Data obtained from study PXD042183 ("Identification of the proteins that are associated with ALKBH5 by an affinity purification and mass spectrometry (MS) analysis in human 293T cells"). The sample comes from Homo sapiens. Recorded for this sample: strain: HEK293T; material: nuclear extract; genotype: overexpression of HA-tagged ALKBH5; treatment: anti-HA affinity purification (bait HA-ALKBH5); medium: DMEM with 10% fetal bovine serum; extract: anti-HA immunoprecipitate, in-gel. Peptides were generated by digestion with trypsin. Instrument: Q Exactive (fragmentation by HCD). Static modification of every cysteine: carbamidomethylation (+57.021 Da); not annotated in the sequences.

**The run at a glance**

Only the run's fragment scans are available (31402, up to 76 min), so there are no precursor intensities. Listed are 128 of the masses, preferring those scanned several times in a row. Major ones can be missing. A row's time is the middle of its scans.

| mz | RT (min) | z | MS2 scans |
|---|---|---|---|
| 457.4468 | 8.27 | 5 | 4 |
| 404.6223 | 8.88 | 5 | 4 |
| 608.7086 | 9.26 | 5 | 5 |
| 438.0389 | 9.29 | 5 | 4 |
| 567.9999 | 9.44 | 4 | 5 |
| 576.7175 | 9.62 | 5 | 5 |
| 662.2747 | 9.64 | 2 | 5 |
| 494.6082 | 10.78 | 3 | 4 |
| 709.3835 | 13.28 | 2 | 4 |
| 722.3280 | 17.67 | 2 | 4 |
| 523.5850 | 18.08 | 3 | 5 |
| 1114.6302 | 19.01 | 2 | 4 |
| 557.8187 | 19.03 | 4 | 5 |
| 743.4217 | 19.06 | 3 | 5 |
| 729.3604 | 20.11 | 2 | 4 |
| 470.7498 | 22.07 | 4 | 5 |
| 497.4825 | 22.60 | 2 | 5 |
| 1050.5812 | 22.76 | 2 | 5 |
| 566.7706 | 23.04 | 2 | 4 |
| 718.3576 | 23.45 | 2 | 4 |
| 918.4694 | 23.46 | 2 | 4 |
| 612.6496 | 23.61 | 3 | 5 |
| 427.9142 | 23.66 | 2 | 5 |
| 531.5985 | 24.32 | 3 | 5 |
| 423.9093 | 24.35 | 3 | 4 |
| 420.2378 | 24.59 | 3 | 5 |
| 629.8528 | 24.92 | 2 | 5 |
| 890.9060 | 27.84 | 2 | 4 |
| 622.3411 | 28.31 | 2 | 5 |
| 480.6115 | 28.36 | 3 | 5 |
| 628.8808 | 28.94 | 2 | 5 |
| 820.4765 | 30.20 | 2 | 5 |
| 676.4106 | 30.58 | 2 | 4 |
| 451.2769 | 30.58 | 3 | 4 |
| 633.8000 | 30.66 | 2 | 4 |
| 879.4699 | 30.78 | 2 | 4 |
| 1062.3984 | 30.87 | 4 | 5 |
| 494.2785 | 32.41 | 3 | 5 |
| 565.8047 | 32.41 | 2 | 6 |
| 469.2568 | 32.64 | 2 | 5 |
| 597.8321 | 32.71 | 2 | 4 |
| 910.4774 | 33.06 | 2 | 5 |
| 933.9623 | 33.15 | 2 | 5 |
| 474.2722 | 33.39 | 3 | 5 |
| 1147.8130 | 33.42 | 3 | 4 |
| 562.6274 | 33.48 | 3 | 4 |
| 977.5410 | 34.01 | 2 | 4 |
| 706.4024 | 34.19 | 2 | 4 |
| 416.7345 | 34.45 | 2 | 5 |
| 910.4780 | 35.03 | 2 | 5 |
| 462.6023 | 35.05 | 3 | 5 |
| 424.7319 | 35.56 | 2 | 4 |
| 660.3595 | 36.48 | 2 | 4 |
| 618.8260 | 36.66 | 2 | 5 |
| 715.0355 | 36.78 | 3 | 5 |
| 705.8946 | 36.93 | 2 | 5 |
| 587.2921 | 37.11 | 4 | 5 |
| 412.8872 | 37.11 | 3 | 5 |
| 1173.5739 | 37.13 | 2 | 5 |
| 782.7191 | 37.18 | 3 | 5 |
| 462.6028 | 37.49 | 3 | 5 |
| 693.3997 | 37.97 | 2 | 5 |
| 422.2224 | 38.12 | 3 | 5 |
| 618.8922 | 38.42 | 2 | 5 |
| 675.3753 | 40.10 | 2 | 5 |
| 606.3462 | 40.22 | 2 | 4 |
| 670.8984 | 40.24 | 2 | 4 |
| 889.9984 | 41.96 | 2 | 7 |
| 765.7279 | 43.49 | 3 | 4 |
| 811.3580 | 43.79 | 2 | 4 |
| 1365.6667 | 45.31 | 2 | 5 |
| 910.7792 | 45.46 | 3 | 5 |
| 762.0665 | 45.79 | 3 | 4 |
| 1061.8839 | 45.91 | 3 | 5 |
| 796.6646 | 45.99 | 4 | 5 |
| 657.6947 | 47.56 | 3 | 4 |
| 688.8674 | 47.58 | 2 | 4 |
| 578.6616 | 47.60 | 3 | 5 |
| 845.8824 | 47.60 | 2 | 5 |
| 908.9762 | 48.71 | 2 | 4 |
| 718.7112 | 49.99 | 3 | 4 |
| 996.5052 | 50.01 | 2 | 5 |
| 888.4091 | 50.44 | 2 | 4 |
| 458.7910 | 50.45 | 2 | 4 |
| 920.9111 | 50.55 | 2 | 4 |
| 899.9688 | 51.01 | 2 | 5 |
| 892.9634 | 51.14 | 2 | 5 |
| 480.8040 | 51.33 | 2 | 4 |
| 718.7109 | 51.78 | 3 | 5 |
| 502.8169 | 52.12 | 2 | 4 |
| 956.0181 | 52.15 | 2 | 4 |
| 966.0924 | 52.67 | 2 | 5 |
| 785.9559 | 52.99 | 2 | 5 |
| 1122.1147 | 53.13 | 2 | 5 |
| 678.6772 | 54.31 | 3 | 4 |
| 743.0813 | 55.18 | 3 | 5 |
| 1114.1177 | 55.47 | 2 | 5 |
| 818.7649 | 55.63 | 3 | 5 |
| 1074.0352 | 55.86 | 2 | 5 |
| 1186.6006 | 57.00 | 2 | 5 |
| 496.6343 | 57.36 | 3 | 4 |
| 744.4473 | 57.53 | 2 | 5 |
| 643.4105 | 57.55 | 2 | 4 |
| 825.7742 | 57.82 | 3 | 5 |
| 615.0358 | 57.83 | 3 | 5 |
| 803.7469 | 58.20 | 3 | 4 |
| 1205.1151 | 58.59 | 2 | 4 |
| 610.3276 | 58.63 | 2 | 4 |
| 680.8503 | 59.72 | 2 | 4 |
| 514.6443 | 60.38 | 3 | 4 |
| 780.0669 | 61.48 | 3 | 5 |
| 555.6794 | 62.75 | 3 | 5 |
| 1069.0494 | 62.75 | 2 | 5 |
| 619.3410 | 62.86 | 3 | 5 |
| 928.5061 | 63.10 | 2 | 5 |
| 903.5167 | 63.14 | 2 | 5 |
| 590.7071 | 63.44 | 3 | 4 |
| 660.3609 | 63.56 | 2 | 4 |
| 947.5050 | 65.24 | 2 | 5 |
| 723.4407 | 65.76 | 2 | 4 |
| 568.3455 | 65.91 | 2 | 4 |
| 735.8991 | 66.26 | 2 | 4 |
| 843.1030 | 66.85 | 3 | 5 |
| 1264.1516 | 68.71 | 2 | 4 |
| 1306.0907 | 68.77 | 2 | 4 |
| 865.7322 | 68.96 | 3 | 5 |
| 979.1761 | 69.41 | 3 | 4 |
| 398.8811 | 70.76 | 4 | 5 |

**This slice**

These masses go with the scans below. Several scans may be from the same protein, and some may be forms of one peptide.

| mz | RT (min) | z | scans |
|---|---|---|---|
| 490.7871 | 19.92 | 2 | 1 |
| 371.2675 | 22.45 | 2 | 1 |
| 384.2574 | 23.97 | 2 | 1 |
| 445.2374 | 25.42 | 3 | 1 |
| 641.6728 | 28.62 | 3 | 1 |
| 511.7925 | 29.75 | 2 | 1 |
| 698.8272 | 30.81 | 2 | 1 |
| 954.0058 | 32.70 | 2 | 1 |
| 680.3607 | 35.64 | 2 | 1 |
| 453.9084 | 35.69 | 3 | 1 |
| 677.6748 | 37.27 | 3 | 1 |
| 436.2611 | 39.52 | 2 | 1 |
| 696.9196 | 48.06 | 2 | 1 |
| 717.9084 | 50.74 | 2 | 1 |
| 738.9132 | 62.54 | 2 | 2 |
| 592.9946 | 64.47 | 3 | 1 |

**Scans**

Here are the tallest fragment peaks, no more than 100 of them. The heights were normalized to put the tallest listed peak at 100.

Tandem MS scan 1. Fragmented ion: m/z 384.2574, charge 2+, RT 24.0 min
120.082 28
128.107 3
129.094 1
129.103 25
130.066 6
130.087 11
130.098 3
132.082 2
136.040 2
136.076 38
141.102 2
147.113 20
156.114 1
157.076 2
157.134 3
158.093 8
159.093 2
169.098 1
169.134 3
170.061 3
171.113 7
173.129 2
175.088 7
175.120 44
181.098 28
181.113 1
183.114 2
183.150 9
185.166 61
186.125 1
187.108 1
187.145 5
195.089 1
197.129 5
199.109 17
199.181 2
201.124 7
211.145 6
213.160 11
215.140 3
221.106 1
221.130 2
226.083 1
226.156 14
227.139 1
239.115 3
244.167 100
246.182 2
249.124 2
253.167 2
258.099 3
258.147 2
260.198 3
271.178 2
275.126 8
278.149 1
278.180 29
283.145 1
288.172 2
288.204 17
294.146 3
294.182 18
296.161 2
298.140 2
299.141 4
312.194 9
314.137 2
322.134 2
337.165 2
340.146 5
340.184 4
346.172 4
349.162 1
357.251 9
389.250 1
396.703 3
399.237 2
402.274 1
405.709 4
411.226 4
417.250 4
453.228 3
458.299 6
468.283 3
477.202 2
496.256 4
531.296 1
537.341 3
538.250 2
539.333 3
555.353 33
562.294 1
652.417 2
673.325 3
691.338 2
Peptide call: VLPTIPK
Reliability: 0.99
Peak annotations:
ion	m/z
y1	147.113
y2	244.167
y3	357.251
y4	458.299
y5	555.353
y5++	278.180
b2	213.160
y1-H2O	129.103
y1-NH3	130.087
y2-H2O	226.156
y2-NH3	227.139
y5-H2O	537.341
a2	185.166
int. LPT-H2O	294.182
int. LPT	312.194

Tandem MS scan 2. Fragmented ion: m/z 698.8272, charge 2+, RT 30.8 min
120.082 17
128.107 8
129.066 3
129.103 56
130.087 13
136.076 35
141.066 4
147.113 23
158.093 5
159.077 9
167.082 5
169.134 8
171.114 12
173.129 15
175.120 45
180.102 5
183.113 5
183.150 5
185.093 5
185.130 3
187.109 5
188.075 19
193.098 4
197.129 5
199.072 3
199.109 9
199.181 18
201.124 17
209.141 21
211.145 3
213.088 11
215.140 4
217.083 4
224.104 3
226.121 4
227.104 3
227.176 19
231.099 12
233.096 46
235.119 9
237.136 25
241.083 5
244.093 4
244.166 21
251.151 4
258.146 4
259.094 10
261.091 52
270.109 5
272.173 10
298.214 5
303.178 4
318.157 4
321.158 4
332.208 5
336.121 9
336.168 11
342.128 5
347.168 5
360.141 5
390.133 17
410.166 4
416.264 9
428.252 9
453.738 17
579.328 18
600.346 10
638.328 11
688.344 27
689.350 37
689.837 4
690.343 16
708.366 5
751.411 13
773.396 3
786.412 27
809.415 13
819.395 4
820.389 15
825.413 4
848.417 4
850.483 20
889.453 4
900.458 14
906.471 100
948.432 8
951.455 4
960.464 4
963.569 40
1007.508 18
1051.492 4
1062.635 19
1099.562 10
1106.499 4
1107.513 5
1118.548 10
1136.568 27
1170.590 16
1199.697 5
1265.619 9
Peptide call: MEETPTEYLQR
Reliability: 0.99
Peak annotations:
ion	m/z
y1	175.120
y2	303.178
y3	416.264
y4	579.328
y5	708.366
y6	809.415
y7	906.471
y7++	453.738
y8	1007.508
y9	1136.568
y10	1265.619
b2	261.091
b3	390.133
y1-NH3	158.093
y7-NH3	889.453
y9-H2O	1118.548
a2	233.096
int. EET-H2O	342.128
int. EET	360.141
imm Y	136.076
Probably mixed in: EGTGTEMPMIGDR (2+), giving y3 347.168, y6 688.344, y8 948.432, y10 1106.499

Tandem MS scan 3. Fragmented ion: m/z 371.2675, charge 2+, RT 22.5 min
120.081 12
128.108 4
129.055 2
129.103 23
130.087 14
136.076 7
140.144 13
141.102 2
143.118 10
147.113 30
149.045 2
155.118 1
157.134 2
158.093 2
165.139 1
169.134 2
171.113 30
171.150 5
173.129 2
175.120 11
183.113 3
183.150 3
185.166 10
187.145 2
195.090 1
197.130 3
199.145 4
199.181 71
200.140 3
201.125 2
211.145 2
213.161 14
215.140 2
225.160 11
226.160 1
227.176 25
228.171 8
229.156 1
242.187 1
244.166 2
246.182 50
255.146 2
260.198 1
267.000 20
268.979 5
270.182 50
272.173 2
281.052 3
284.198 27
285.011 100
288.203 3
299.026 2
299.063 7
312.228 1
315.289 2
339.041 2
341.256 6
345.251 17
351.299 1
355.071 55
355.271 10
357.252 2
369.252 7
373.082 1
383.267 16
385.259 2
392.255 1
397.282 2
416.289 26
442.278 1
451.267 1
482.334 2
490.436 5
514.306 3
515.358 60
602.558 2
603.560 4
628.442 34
Peptide call: ILVAVVK
Reliability: 0.99
Peak annotations:
ion	m/z
y1	147.113
y2	246.182
y3	345.251
y4	416.289
y5	515.358
y6	628.442
b2	227.176
b4	397.282
y1-H2O	129.103
y1-NH3	130.087
y2-H2O	228.171
y2-NH3	229.156
a2	199.181
int. VAV	270.182
int. LVA	284.198
int. VAVV	369.252
int. LVAV	383.267

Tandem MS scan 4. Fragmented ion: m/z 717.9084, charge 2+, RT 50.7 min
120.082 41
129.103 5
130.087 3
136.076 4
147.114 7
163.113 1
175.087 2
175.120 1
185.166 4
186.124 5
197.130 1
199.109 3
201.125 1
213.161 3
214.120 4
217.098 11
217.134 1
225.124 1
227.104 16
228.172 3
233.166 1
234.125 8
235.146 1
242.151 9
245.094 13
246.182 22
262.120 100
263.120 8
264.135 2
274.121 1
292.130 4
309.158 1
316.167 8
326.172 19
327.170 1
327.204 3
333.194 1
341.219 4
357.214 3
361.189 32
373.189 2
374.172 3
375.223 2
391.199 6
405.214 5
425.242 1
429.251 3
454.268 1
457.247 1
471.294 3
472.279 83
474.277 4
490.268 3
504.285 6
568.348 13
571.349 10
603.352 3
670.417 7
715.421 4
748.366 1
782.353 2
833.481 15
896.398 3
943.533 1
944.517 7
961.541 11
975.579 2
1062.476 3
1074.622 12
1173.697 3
Peptide call: FNVLQYVVPEVK
Reliability: 0.99
Peak annotations:
ion	m/z
y1	147.114
y2	246.182
y3	375.223
y4	472.279
y5	571.349
y6	670.417
y7	833.481
y8	961.541
y9	1074.622
y10	1173.697
b2	262.120
b3	361.189
b4	474.277
y1-H2O	129.103
y1-NH3	130.087
y2-H2O	228.172
y3-H2O	357.214
y4-H2O	454.268
y8-H2O	943.533
y8-NH3	944.517
b2-NH3	245.094
b4-NH3	457.247
b6-NH3	748.366
a2	234.125
a3	333.194
int. VL-CO	185.166
int. NV-CO	186.124
int. VP	197.130
int. PE-CO	199.109
int. VL	213.161
int. NV	214.120
int. PE	227.104
int. LQ	242.151
int. QY-CO	264.135
int. QY	292.130
int. VPE	326.172
int. NVL	327.204
int. VLQ	341.219
int. QYV	391.199
int. LQY	405.214
int. VVPE	425.242
int. QYVV	490.268
int. VLQY	504.285
imm F	120.082
imm Y	136.076
Probably mixed in: CPAPNLEGGPSVFIFPPNIK (3+), giving y4 471.294, y5 568.348, y6 715.421, b7 782.353, b9 896.398

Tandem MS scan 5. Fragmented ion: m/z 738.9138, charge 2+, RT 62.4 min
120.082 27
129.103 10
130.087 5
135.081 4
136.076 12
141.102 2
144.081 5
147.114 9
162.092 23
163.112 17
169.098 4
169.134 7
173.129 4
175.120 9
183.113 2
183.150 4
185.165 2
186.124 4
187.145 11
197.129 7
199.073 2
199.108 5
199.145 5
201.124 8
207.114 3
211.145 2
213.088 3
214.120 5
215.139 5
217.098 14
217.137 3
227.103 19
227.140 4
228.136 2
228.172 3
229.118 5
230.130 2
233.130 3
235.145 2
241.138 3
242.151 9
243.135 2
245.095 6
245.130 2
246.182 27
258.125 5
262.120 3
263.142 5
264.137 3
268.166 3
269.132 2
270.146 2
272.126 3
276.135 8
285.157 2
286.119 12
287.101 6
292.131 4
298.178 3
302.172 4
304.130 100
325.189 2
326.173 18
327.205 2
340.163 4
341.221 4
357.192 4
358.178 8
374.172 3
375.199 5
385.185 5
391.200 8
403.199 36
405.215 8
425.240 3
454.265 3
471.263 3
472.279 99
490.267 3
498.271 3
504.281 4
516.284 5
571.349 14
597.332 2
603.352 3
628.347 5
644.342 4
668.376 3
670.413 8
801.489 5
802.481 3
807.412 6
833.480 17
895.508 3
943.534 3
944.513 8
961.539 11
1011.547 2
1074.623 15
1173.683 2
Compared with scan 4, this peptide measures about 42.01 Da heavier. Recurring here: scan 4's y2, y4, y5, y6, y7, y8, y9 and y10. Shifted by that mass: scan 4's b2 to 304.130, b3 to 403.199, b4 to 516.284.
Peptide call: (ac)-FNVLQYVVPEVK
Reliability: 0.80
Alternative assignments: other - 0.20
Peak annotations:
ion	m/z
y1	147.114
y2	246.182
y4	472.279
y5	571.349
y6	670.413
y7	833.480
y8	961.539
y9	1074.623
y10	1173.683
b2	304.130
b3	403.199
b4	516.284
b5	644.342
b6	807.412
y1-H2O	129.103
y1-NH3	130.087
y2-H2O	228.172
y4-H2O	454.265
y8-H2O	943.534
y8-NH3	944.513
b2-H2O	286.119
b2-NH3	287.101
b3-H2O	385.185
b4-H2O	498.271
a1	162.092
a2	276.135
int. VP-CO	169.134
int. NV-CO	186.124
int. VP	197.129
int. PE-CO	199.108
int. VV	199.145
int. EV-CO	201.124
int. NV	214.120
int. PE	227.103
int. EV	229.118
int. YV-CO	235.145
int. LQ	242.151
int. YV	263.142
int. QY-CO	264.137
int. QY	292.131
int. VPE	326.173
int. NVL	327.205
int. VLQ	341.221
int. QYV	391.200
int. LQY	405.215
int. VVPE	425.240
int. QYVV	490.267
int. VLQY	504.281
imm F	120.082
imm Y	136.076

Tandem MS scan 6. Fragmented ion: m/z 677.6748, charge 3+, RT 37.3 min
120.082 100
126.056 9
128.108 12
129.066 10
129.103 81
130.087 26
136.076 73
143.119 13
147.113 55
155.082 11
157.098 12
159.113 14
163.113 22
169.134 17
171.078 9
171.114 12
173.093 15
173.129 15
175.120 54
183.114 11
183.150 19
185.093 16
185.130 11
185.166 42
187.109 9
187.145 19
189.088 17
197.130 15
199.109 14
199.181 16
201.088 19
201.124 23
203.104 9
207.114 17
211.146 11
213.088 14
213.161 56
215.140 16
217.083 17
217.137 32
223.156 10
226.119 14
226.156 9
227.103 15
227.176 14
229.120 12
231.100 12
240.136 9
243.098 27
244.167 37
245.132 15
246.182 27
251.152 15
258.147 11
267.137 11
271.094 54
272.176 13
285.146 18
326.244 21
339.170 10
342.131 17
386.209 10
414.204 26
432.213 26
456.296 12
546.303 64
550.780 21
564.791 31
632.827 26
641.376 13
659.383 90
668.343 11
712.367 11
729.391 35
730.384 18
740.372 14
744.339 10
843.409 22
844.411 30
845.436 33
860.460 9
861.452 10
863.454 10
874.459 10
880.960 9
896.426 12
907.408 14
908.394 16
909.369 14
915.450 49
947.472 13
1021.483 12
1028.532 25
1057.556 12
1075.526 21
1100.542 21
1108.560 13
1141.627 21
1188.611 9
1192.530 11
Peptide call: (+26)-EDAPIGPHLQSMPSEQIR
Reliability: 0.40
Alternative assignments: other - 0.60
Peak annotations:
ion	m/z
y1	175.120
y6	729.391
y8	947.472
y9	1075.526
y10	1188.611
y13++	740.372
y15++	845.436
y16++	880.960
b2	271.094
b3	342.131
b8	843.409
y6-NH3	712.367
a2	243.098

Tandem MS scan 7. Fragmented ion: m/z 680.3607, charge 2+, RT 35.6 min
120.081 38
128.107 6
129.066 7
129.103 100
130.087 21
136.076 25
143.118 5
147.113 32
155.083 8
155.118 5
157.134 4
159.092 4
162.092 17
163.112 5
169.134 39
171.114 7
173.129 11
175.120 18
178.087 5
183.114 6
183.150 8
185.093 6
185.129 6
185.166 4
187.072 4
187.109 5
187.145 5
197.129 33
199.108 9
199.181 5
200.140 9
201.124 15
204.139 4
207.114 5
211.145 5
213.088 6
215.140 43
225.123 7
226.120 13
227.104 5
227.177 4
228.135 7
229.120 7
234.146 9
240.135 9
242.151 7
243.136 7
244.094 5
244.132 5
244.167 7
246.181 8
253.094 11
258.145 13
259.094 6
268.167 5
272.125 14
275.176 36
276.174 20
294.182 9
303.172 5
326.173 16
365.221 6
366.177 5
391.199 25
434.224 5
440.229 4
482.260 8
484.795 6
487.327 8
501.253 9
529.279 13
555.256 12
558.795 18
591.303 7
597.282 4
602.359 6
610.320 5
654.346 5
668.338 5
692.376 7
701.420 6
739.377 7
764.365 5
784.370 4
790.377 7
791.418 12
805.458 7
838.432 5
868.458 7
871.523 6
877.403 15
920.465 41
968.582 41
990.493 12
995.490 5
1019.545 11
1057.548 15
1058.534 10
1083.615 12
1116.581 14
Peptide call: (+26)-LYHDIAQQAFK
Reliability: 0.80
Alternative assignments: other - 0.20
Peak annotations:
ion	m/z
y1	147.113
y2	294.182
y3	365.221
y6	692.376
y7	805.458
y9	1057.548
y9++	529.279
b2	303.172
b3	440.229
b4	555.256
b5	668.338
b6	739.377
b7++	434.224
b8	995.490
y1-H2O	129.103
y1-NH3	130.087
y2-H2O	276.174
a2	275.176
int. HDI	366.177
imm F	120.081
imm Y	136.076

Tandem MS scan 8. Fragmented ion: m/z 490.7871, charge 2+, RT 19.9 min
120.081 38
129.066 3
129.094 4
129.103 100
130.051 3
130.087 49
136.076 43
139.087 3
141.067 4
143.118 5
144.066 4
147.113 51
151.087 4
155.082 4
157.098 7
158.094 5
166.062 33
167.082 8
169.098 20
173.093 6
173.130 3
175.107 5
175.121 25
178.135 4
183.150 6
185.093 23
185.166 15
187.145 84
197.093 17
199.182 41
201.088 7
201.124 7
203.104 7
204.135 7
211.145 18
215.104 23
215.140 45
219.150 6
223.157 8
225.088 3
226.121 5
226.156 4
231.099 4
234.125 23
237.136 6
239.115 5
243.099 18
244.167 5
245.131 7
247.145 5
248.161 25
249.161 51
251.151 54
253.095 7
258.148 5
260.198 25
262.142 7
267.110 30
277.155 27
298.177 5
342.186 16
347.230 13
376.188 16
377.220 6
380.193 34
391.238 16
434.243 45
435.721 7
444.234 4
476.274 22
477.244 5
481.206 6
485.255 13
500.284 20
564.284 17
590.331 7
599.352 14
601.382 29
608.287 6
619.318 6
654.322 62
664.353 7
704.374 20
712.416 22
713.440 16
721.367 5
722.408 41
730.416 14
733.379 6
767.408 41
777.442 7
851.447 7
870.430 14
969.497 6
Peptide call: IHEPIMLK
Reliability: 0.99
Peak annotations:
ion	m/z
y1	147.113
y2	260.198
y3	391.238
y5	601.382
y6	730.416
y7++	434.243
b2	251.151
b3	380.193
b4	477.244
b5	590.331
b6	721.367
y1-H2O	129.103
y1-NH3	130.087
y6-H2O	712.416
a2	223.157
int. PIM	342.186

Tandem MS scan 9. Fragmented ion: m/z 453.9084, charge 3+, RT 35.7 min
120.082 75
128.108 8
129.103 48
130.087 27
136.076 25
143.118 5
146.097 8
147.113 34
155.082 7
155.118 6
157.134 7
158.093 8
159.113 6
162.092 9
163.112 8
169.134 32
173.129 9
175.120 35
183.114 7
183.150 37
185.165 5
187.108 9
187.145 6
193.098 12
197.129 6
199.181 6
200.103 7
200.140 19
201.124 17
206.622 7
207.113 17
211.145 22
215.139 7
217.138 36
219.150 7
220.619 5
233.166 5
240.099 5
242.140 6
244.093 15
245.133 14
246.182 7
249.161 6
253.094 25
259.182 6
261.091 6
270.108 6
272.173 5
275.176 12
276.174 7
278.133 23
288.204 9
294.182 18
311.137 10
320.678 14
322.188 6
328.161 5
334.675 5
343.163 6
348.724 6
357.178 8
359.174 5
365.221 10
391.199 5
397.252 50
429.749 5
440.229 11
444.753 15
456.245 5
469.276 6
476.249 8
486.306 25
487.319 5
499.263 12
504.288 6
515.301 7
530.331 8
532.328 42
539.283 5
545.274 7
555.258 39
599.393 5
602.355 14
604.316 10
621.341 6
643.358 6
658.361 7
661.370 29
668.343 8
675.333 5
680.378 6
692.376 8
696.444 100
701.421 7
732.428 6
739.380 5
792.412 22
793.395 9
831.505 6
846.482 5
Peptide call: (+26)-LYHDIAQQAFK
Reliability: 0.85
Alternative assignments: other - 0.15
Peak annotations:
ion	m/z
y1	147.113
y2	294.182
y3	365.221
y3++	183.114
y5	621.341
y6	692.376
b3	440.229
b3++	220.619
b4	555.258
b4++	278.133
b5	668.343
b5++	334.675
b6	739.380
y1-H2O	129.103
y1-NH3	130.087
y2-H2O	276.174
y4-NH3	476.249
y5-NH3	604.316
a2	275.176
int. AQQ	328.161
imm F	120.082
imm Y	136.076

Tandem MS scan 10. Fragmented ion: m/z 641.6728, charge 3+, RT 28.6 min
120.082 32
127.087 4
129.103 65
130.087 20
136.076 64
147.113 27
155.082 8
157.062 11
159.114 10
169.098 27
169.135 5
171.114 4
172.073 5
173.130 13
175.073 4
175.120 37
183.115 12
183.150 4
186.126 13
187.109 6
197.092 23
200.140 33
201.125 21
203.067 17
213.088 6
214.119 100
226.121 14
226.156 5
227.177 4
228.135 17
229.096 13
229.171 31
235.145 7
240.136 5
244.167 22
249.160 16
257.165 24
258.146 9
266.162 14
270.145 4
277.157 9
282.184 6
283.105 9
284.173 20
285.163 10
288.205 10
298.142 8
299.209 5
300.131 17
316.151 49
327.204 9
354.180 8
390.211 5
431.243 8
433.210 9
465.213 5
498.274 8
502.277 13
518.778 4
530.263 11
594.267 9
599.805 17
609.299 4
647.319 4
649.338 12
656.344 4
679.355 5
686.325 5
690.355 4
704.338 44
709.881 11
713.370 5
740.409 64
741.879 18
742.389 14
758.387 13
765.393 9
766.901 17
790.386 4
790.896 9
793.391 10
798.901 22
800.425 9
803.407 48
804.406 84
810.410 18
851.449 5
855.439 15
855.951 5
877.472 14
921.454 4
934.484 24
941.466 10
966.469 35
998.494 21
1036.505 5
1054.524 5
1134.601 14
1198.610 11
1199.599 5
Peptide call: VNINGGAVSLGHPIGM(ox)SGAR
Reliability: 0.99
Peak annotations:
ion	m/z
y1	175.120
y4	390.211
y6	594.267
y7++	354.180
y8	804.406
y9	941.466
y10	998.494
y12	1198.610
y12++	599.805
y13++	649.338
y15++	713.370
y16++	741.879
y17++	798.901
y18++	855.439
b2	214.119
b3	327.204
b5	498.274
y8-CH4SO	740.409
y9-CH4SO	877.472
y10-CH4SO	934.484
y12-CH4SO	1134.601
y16-CH4SO++	709.881
y17-CH4SO++	766.901
y17-NH3++	790.386
b2-NH3	197.092
b7-NH3	609.299
b16-H2O++	758.387
a2	186.126
a3	299.209
int. GAV	228.135
int. NGG	229.096
int. AVS-H2O	240.136
int. AVS	258.146
int. NGGA	300.131
Probably mixed in: SDLYVSDAFHK (2+), giving y1 147.113, b2 203.067, y2 284.173, b3 316.151, y3 431.243, y4 502.277, y6 704.338, y7 803.407, y8 966.469

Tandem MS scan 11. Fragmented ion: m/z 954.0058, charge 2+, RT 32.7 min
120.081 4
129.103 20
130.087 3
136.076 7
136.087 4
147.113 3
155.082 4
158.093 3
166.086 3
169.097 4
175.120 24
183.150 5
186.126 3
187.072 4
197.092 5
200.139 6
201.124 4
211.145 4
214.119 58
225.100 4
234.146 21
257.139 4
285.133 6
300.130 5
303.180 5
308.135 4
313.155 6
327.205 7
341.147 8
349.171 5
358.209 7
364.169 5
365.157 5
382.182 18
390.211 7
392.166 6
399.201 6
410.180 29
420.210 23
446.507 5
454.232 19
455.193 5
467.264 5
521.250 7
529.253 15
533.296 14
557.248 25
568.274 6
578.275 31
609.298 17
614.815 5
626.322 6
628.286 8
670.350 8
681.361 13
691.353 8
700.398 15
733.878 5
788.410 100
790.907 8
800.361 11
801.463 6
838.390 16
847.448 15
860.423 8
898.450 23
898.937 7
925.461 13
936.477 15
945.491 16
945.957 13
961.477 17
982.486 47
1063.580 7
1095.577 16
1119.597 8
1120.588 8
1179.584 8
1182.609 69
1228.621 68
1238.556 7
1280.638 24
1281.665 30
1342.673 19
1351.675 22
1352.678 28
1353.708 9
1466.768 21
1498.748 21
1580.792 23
Relative to scan 10, this peptide measures about 16.00 Da lighter. Recurring here: scan 10's b2, b3, y1 and y4. Shifted by that mass: that scan's y6 to 578.275, y8 to 788.410, y9 to 925.461, y10 to 982.486, y12 to 1182.609.
Peptide call: VNINGGAVSLGHPIGMSGAR
Reliability: 0.99
Peak annotations:
ion	m/z
y1	175.120
y3	303.180
y4	390.211
y5	521.250
y6	578.275
y7	691.353
y8	788.410
y9	925.461
y10	982.486
y11	1095.577
y12	1182.609
y13	1281.665
y16	1466.768
y16++	733.878
y17	1580.792
y17++	790.907
y18++	847.448
b2	214.119
b3	327.205
b7	626.322
b12	1119.597
y1-NH3	158.093
b2-NH3	197.092
b7-NH3	609.298
a2	186.126
prec-NH3++	945.491
int. PI-CO	183.150
int. SL	201.124
int. PI	211.145
int. NGGA	300.130
int. NING	399.201
Probably mixed in: ANSHFATAFYQHLADSK (2+), giving y1 147.113, y2 234.146, y3 349.171, b4 410.180, y4 420.210, y5 533.296, b5 557.248, b6 628.286, y6 670.350, y8 961.477, y10 1179.584, b11 1238.556, y11 1280.638, y12 1351.675, y13 1498.748

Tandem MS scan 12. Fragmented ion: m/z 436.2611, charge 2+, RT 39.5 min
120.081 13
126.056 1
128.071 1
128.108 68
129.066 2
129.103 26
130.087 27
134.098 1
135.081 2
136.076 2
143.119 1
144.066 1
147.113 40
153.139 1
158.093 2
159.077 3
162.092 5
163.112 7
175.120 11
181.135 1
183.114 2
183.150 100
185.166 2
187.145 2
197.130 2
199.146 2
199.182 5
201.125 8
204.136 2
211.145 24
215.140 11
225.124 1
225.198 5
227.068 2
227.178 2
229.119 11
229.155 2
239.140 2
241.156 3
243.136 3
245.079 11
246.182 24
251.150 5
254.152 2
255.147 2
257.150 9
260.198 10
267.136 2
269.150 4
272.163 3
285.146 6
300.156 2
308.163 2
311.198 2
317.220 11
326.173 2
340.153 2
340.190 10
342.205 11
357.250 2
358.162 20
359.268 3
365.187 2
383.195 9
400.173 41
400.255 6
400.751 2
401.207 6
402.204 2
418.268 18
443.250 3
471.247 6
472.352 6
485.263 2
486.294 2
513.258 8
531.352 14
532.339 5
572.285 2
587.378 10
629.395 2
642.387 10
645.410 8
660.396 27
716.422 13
Peptide call: (ac)-LEDLIVK
Reliability: 0.90
Peak annotations:
ion	m/z
y1	147.113
y2	246.182
y3	359.268
y4	472.352
y5	587.378
y6	716.422
b2	285.146
b3	400.173
b4	513.258
y1-H2O	129.103
y1-NH3	130.087
y2-NH3	229.155
b2-H2O	267.136
a1	128.108
a2	257.150
a4	485.263
int. EDL-H2O	340.153
int. DLI	342.205
int. EDL	358.162
int. EDLI	471.247

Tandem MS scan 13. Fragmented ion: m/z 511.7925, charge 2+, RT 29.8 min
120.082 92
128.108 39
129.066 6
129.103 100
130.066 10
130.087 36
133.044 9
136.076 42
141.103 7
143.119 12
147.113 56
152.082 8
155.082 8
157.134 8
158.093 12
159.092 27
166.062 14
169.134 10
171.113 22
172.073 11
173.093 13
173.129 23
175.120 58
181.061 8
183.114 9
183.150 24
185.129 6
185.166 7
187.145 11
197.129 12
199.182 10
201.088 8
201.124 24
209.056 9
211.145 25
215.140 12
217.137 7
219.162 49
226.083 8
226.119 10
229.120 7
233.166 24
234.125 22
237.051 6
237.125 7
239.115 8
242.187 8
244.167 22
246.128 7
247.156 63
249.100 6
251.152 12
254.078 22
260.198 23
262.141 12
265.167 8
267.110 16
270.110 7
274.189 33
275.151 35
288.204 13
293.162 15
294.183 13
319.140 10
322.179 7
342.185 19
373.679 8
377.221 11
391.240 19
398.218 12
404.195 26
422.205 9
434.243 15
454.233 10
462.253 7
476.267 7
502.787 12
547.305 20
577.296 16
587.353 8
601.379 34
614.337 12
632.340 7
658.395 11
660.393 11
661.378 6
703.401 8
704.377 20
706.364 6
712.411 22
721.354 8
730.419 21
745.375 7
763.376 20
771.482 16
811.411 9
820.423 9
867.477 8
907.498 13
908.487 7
Relative to scan 8, the neutral mass is about 42.01 Da heavier. Recurring here: scan 8's y1, y2, y3, y5, y6 and y7++. Shifted by that mass: scan 8's b2 to 293.162, b3 to 422.205, b5 to 632.340, b6 to 763.376.
Peptide call: (ac)-IHEPIMLK
Reliability: 0.85
Alternative assignments: other - 0.15
Peak annotations:
ion	m/z
y1	147.113
y2	260.198
y3	391.240
y5	601.379
y6	730.419
y7	867.477
y7++	434.243
b2	293.162
b3	422.205
b5	632.340
b6	763.376
y1-H2O	129.103
y1-NH3	130.087
y2-H2O	242.187
y6-H2O	712.411
b2-H2O	275.151
b3-H2O	404.195
b5-H2O	614.337
b6-H2O	745.375
a1	128.108
a2	265.167
prec-H2O++	502.787
int. PIM	342.185

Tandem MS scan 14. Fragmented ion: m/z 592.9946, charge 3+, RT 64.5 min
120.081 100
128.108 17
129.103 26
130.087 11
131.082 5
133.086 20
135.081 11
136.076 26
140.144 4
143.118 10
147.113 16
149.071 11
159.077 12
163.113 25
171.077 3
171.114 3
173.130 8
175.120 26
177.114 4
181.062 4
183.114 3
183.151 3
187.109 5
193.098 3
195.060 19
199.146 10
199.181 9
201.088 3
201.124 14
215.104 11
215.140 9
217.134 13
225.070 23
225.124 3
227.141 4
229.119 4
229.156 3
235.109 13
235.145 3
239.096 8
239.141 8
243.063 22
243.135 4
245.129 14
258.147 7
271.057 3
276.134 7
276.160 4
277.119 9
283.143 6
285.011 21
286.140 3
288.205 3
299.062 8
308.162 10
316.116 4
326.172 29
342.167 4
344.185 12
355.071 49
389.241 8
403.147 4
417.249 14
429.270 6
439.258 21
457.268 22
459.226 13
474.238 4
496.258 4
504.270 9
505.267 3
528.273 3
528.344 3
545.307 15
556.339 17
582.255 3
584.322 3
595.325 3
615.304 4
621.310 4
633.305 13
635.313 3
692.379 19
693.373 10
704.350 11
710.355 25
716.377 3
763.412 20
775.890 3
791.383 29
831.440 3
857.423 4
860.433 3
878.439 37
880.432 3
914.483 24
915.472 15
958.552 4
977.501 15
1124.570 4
Peptide call: (ac)-LTSLVPFVDAFQLER
Reliability: 0.90
Peak annotations:
ion	m/z
y1	175.120
y3	417.249
y4	545.307
y5	692.379
y6	763.412
y7	878.439
y8	977.501
y9	1124.570
b3	344.185
b4	457.268
b5	556.339
y4-NH3	528.273
y7-H2O	860.433
b2-H2O	239.141
b3-H2O	326.172
b4-H2O	439.258
a1	128.108
a2	229.156
a4	429.270
a5	528.344
int. VDA	286.140
int. PFVD	459.226
imm F	120.081

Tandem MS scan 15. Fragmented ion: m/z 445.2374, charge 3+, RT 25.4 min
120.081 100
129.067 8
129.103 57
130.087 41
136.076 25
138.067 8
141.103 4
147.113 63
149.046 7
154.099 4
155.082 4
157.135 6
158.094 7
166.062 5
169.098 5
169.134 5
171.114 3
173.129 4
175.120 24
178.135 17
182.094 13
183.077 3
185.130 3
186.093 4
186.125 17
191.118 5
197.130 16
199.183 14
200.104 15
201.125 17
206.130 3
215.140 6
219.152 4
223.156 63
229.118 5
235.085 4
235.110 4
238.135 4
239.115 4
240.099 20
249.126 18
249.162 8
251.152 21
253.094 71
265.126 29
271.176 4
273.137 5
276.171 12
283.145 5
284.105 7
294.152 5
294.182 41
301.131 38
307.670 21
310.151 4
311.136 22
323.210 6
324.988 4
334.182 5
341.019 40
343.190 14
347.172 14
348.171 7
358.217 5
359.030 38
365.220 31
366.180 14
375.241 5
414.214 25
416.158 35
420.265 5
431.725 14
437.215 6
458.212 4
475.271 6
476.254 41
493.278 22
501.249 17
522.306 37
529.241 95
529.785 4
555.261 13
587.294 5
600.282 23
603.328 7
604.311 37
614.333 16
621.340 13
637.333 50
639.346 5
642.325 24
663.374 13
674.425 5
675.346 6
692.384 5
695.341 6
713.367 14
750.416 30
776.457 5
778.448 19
Relative to scan 9, the neutral mass is about 26.01 Da lighter. The peaks in common include scan 9's y1, y2, y3, y5 and y6. Moved by the same mass, divided by the ion's charge: scan 9's b3 to 414.214, b4 to 529.241, b4++ to 265.126, b5 to 642.325, b6 to 713.367.
Peptide call: LYHDIAQQAFK
Reliability: 0.99
Peak annotations:
ion	m/z
y1	147.113
y2	294.182
y3	365.220
y4	493.278
y5	621.340
y6	692.384
b3	414.214
b4	529.241
b4++	265.126
b5	642.325
b6	713.367
y1-H2O	129.103
y1-NH3	130.087
y2-H2O	276.171
y4-H2O	475.271
y4-NH3	476.254
y5-NH3	604.311
y6-NH3	675.346
a2	249.162
a4	501.249
a5	614.333
int. QAF	347.172
int. HDI	366.180
int. YHD	416.158
int. HDIA	437.215
imm F	120.081
imm Y	136.076

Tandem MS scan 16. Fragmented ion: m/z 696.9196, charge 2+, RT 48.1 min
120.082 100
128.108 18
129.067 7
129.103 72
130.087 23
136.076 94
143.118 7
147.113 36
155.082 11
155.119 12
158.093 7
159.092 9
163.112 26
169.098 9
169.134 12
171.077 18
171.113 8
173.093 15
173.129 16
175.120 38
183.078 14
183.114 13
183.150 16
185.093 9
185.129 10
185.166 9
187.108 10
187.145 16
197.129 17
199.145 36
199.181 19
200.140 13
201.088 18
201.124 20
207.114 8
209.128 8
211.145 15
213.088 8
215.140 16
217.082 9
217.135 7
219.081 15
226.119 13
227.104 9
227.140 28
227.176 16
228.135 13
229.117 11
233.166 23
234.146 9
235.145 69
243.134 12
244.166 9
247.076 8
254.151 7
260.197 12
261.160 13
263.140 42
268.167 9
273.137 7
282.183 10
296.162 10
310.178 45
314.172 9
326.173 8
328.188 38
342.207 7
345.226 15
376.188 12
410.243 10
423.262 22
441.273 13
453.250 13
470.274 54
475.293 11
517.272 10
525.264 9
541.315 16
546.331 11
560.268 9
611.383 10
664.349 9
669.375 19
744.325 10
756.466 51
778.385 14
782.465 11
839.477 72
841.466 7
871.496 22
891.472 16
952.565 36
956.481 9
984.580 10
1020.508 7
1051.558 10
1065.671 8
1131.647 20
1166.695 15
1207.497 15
Peptide call: (ac)-LATLLGLQAPPTR
Reliability: 0.85
Alternative assignments: other - 0.15
Peak annotations:
ion	m/z
y1	175.120
y4	470.274
y5	541.315
y6	669.375
y8	839.477
y9	952.565
y11	1166.695
b2	227.140
b3	328.188
b4	441.273
b6	611.383
y1-NH3	158.093
y4-NH3	453.250
b2-H2O	209.128
b3-H2O	310.178
b4-H2O	423.262
a1	128.108
a2	199.145
int. PPT	296.162
int. LQAP	410.243

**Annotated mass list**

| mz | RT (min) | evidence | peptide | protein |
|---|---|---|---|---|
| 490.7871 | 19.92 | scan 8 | IHEPIMLK | EIF3A |
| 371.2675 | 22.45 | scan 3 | ILVAVVK | PSMD12 |
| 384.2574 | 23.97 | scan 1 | VLPTIPK | COPB2 (or a close relative) |
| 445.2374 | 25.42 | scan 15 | LYHDIAQQAFK | EIF3A |
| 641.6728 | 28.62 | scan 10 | VNINGGAVSLGHPIGM(ox)SGAR | ACAT1 |
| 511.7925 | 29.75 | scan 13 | (ac)-IHEPIMLK | EIF3A |
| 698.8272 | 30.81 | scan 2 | MEETPTEYLQR | ABCF1 |
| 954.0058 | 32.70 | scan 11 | VNINGGAVSLGHPIGMSGAR | ACAT1 |
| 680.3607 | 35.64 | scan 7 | (+26)-LYHDIAQQAFK (uncertain) | EIF3A, if the peptide is right |
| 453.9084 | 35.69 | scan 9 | (+26)-LYHDIAQQAFK | EIF3A |
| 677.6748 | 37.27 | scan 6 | (+26)-EDAPIGPHLQSMPSEQIR (only a guess) | EIF3A, if the peptide is right |
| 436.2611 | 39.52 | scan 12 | (ac)-LEDLIVK | ACAT1 |
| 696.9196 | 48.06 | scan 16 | (ac)-LATLLGLQAPPTR | EIF3A |
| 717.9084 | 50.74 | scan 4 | FNVLQYVVPEVK | EIF3A |
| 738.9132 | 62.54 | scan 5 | (ac)-FNVLQYVVPEVK (uncertain) | EIF3A, if the peptide is right |
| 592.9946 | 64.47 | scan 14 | (ac)-LTSLVPFVDAFQLER | EIF3A |

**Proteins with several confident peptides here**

- Scans 4, 8, 9, 13, 14, 15 and 16: 5 peptides of Eukaryotic translation initiation factor 3 subunit A (EIF3A, Q14152). These scans cover residues 46-53, 173-183, 355-367, 377-388 and 455-469 of its 1382 residues. Scans 5, 6 and 7 may belong here too.
- Scans 10, 11 and 12: 2 peptides of Acetyl-CoA acetyltransferase, mitochondrial (ACAT1, P24752). These scans cover residues 175-181 and 374-393 of its 427 residues.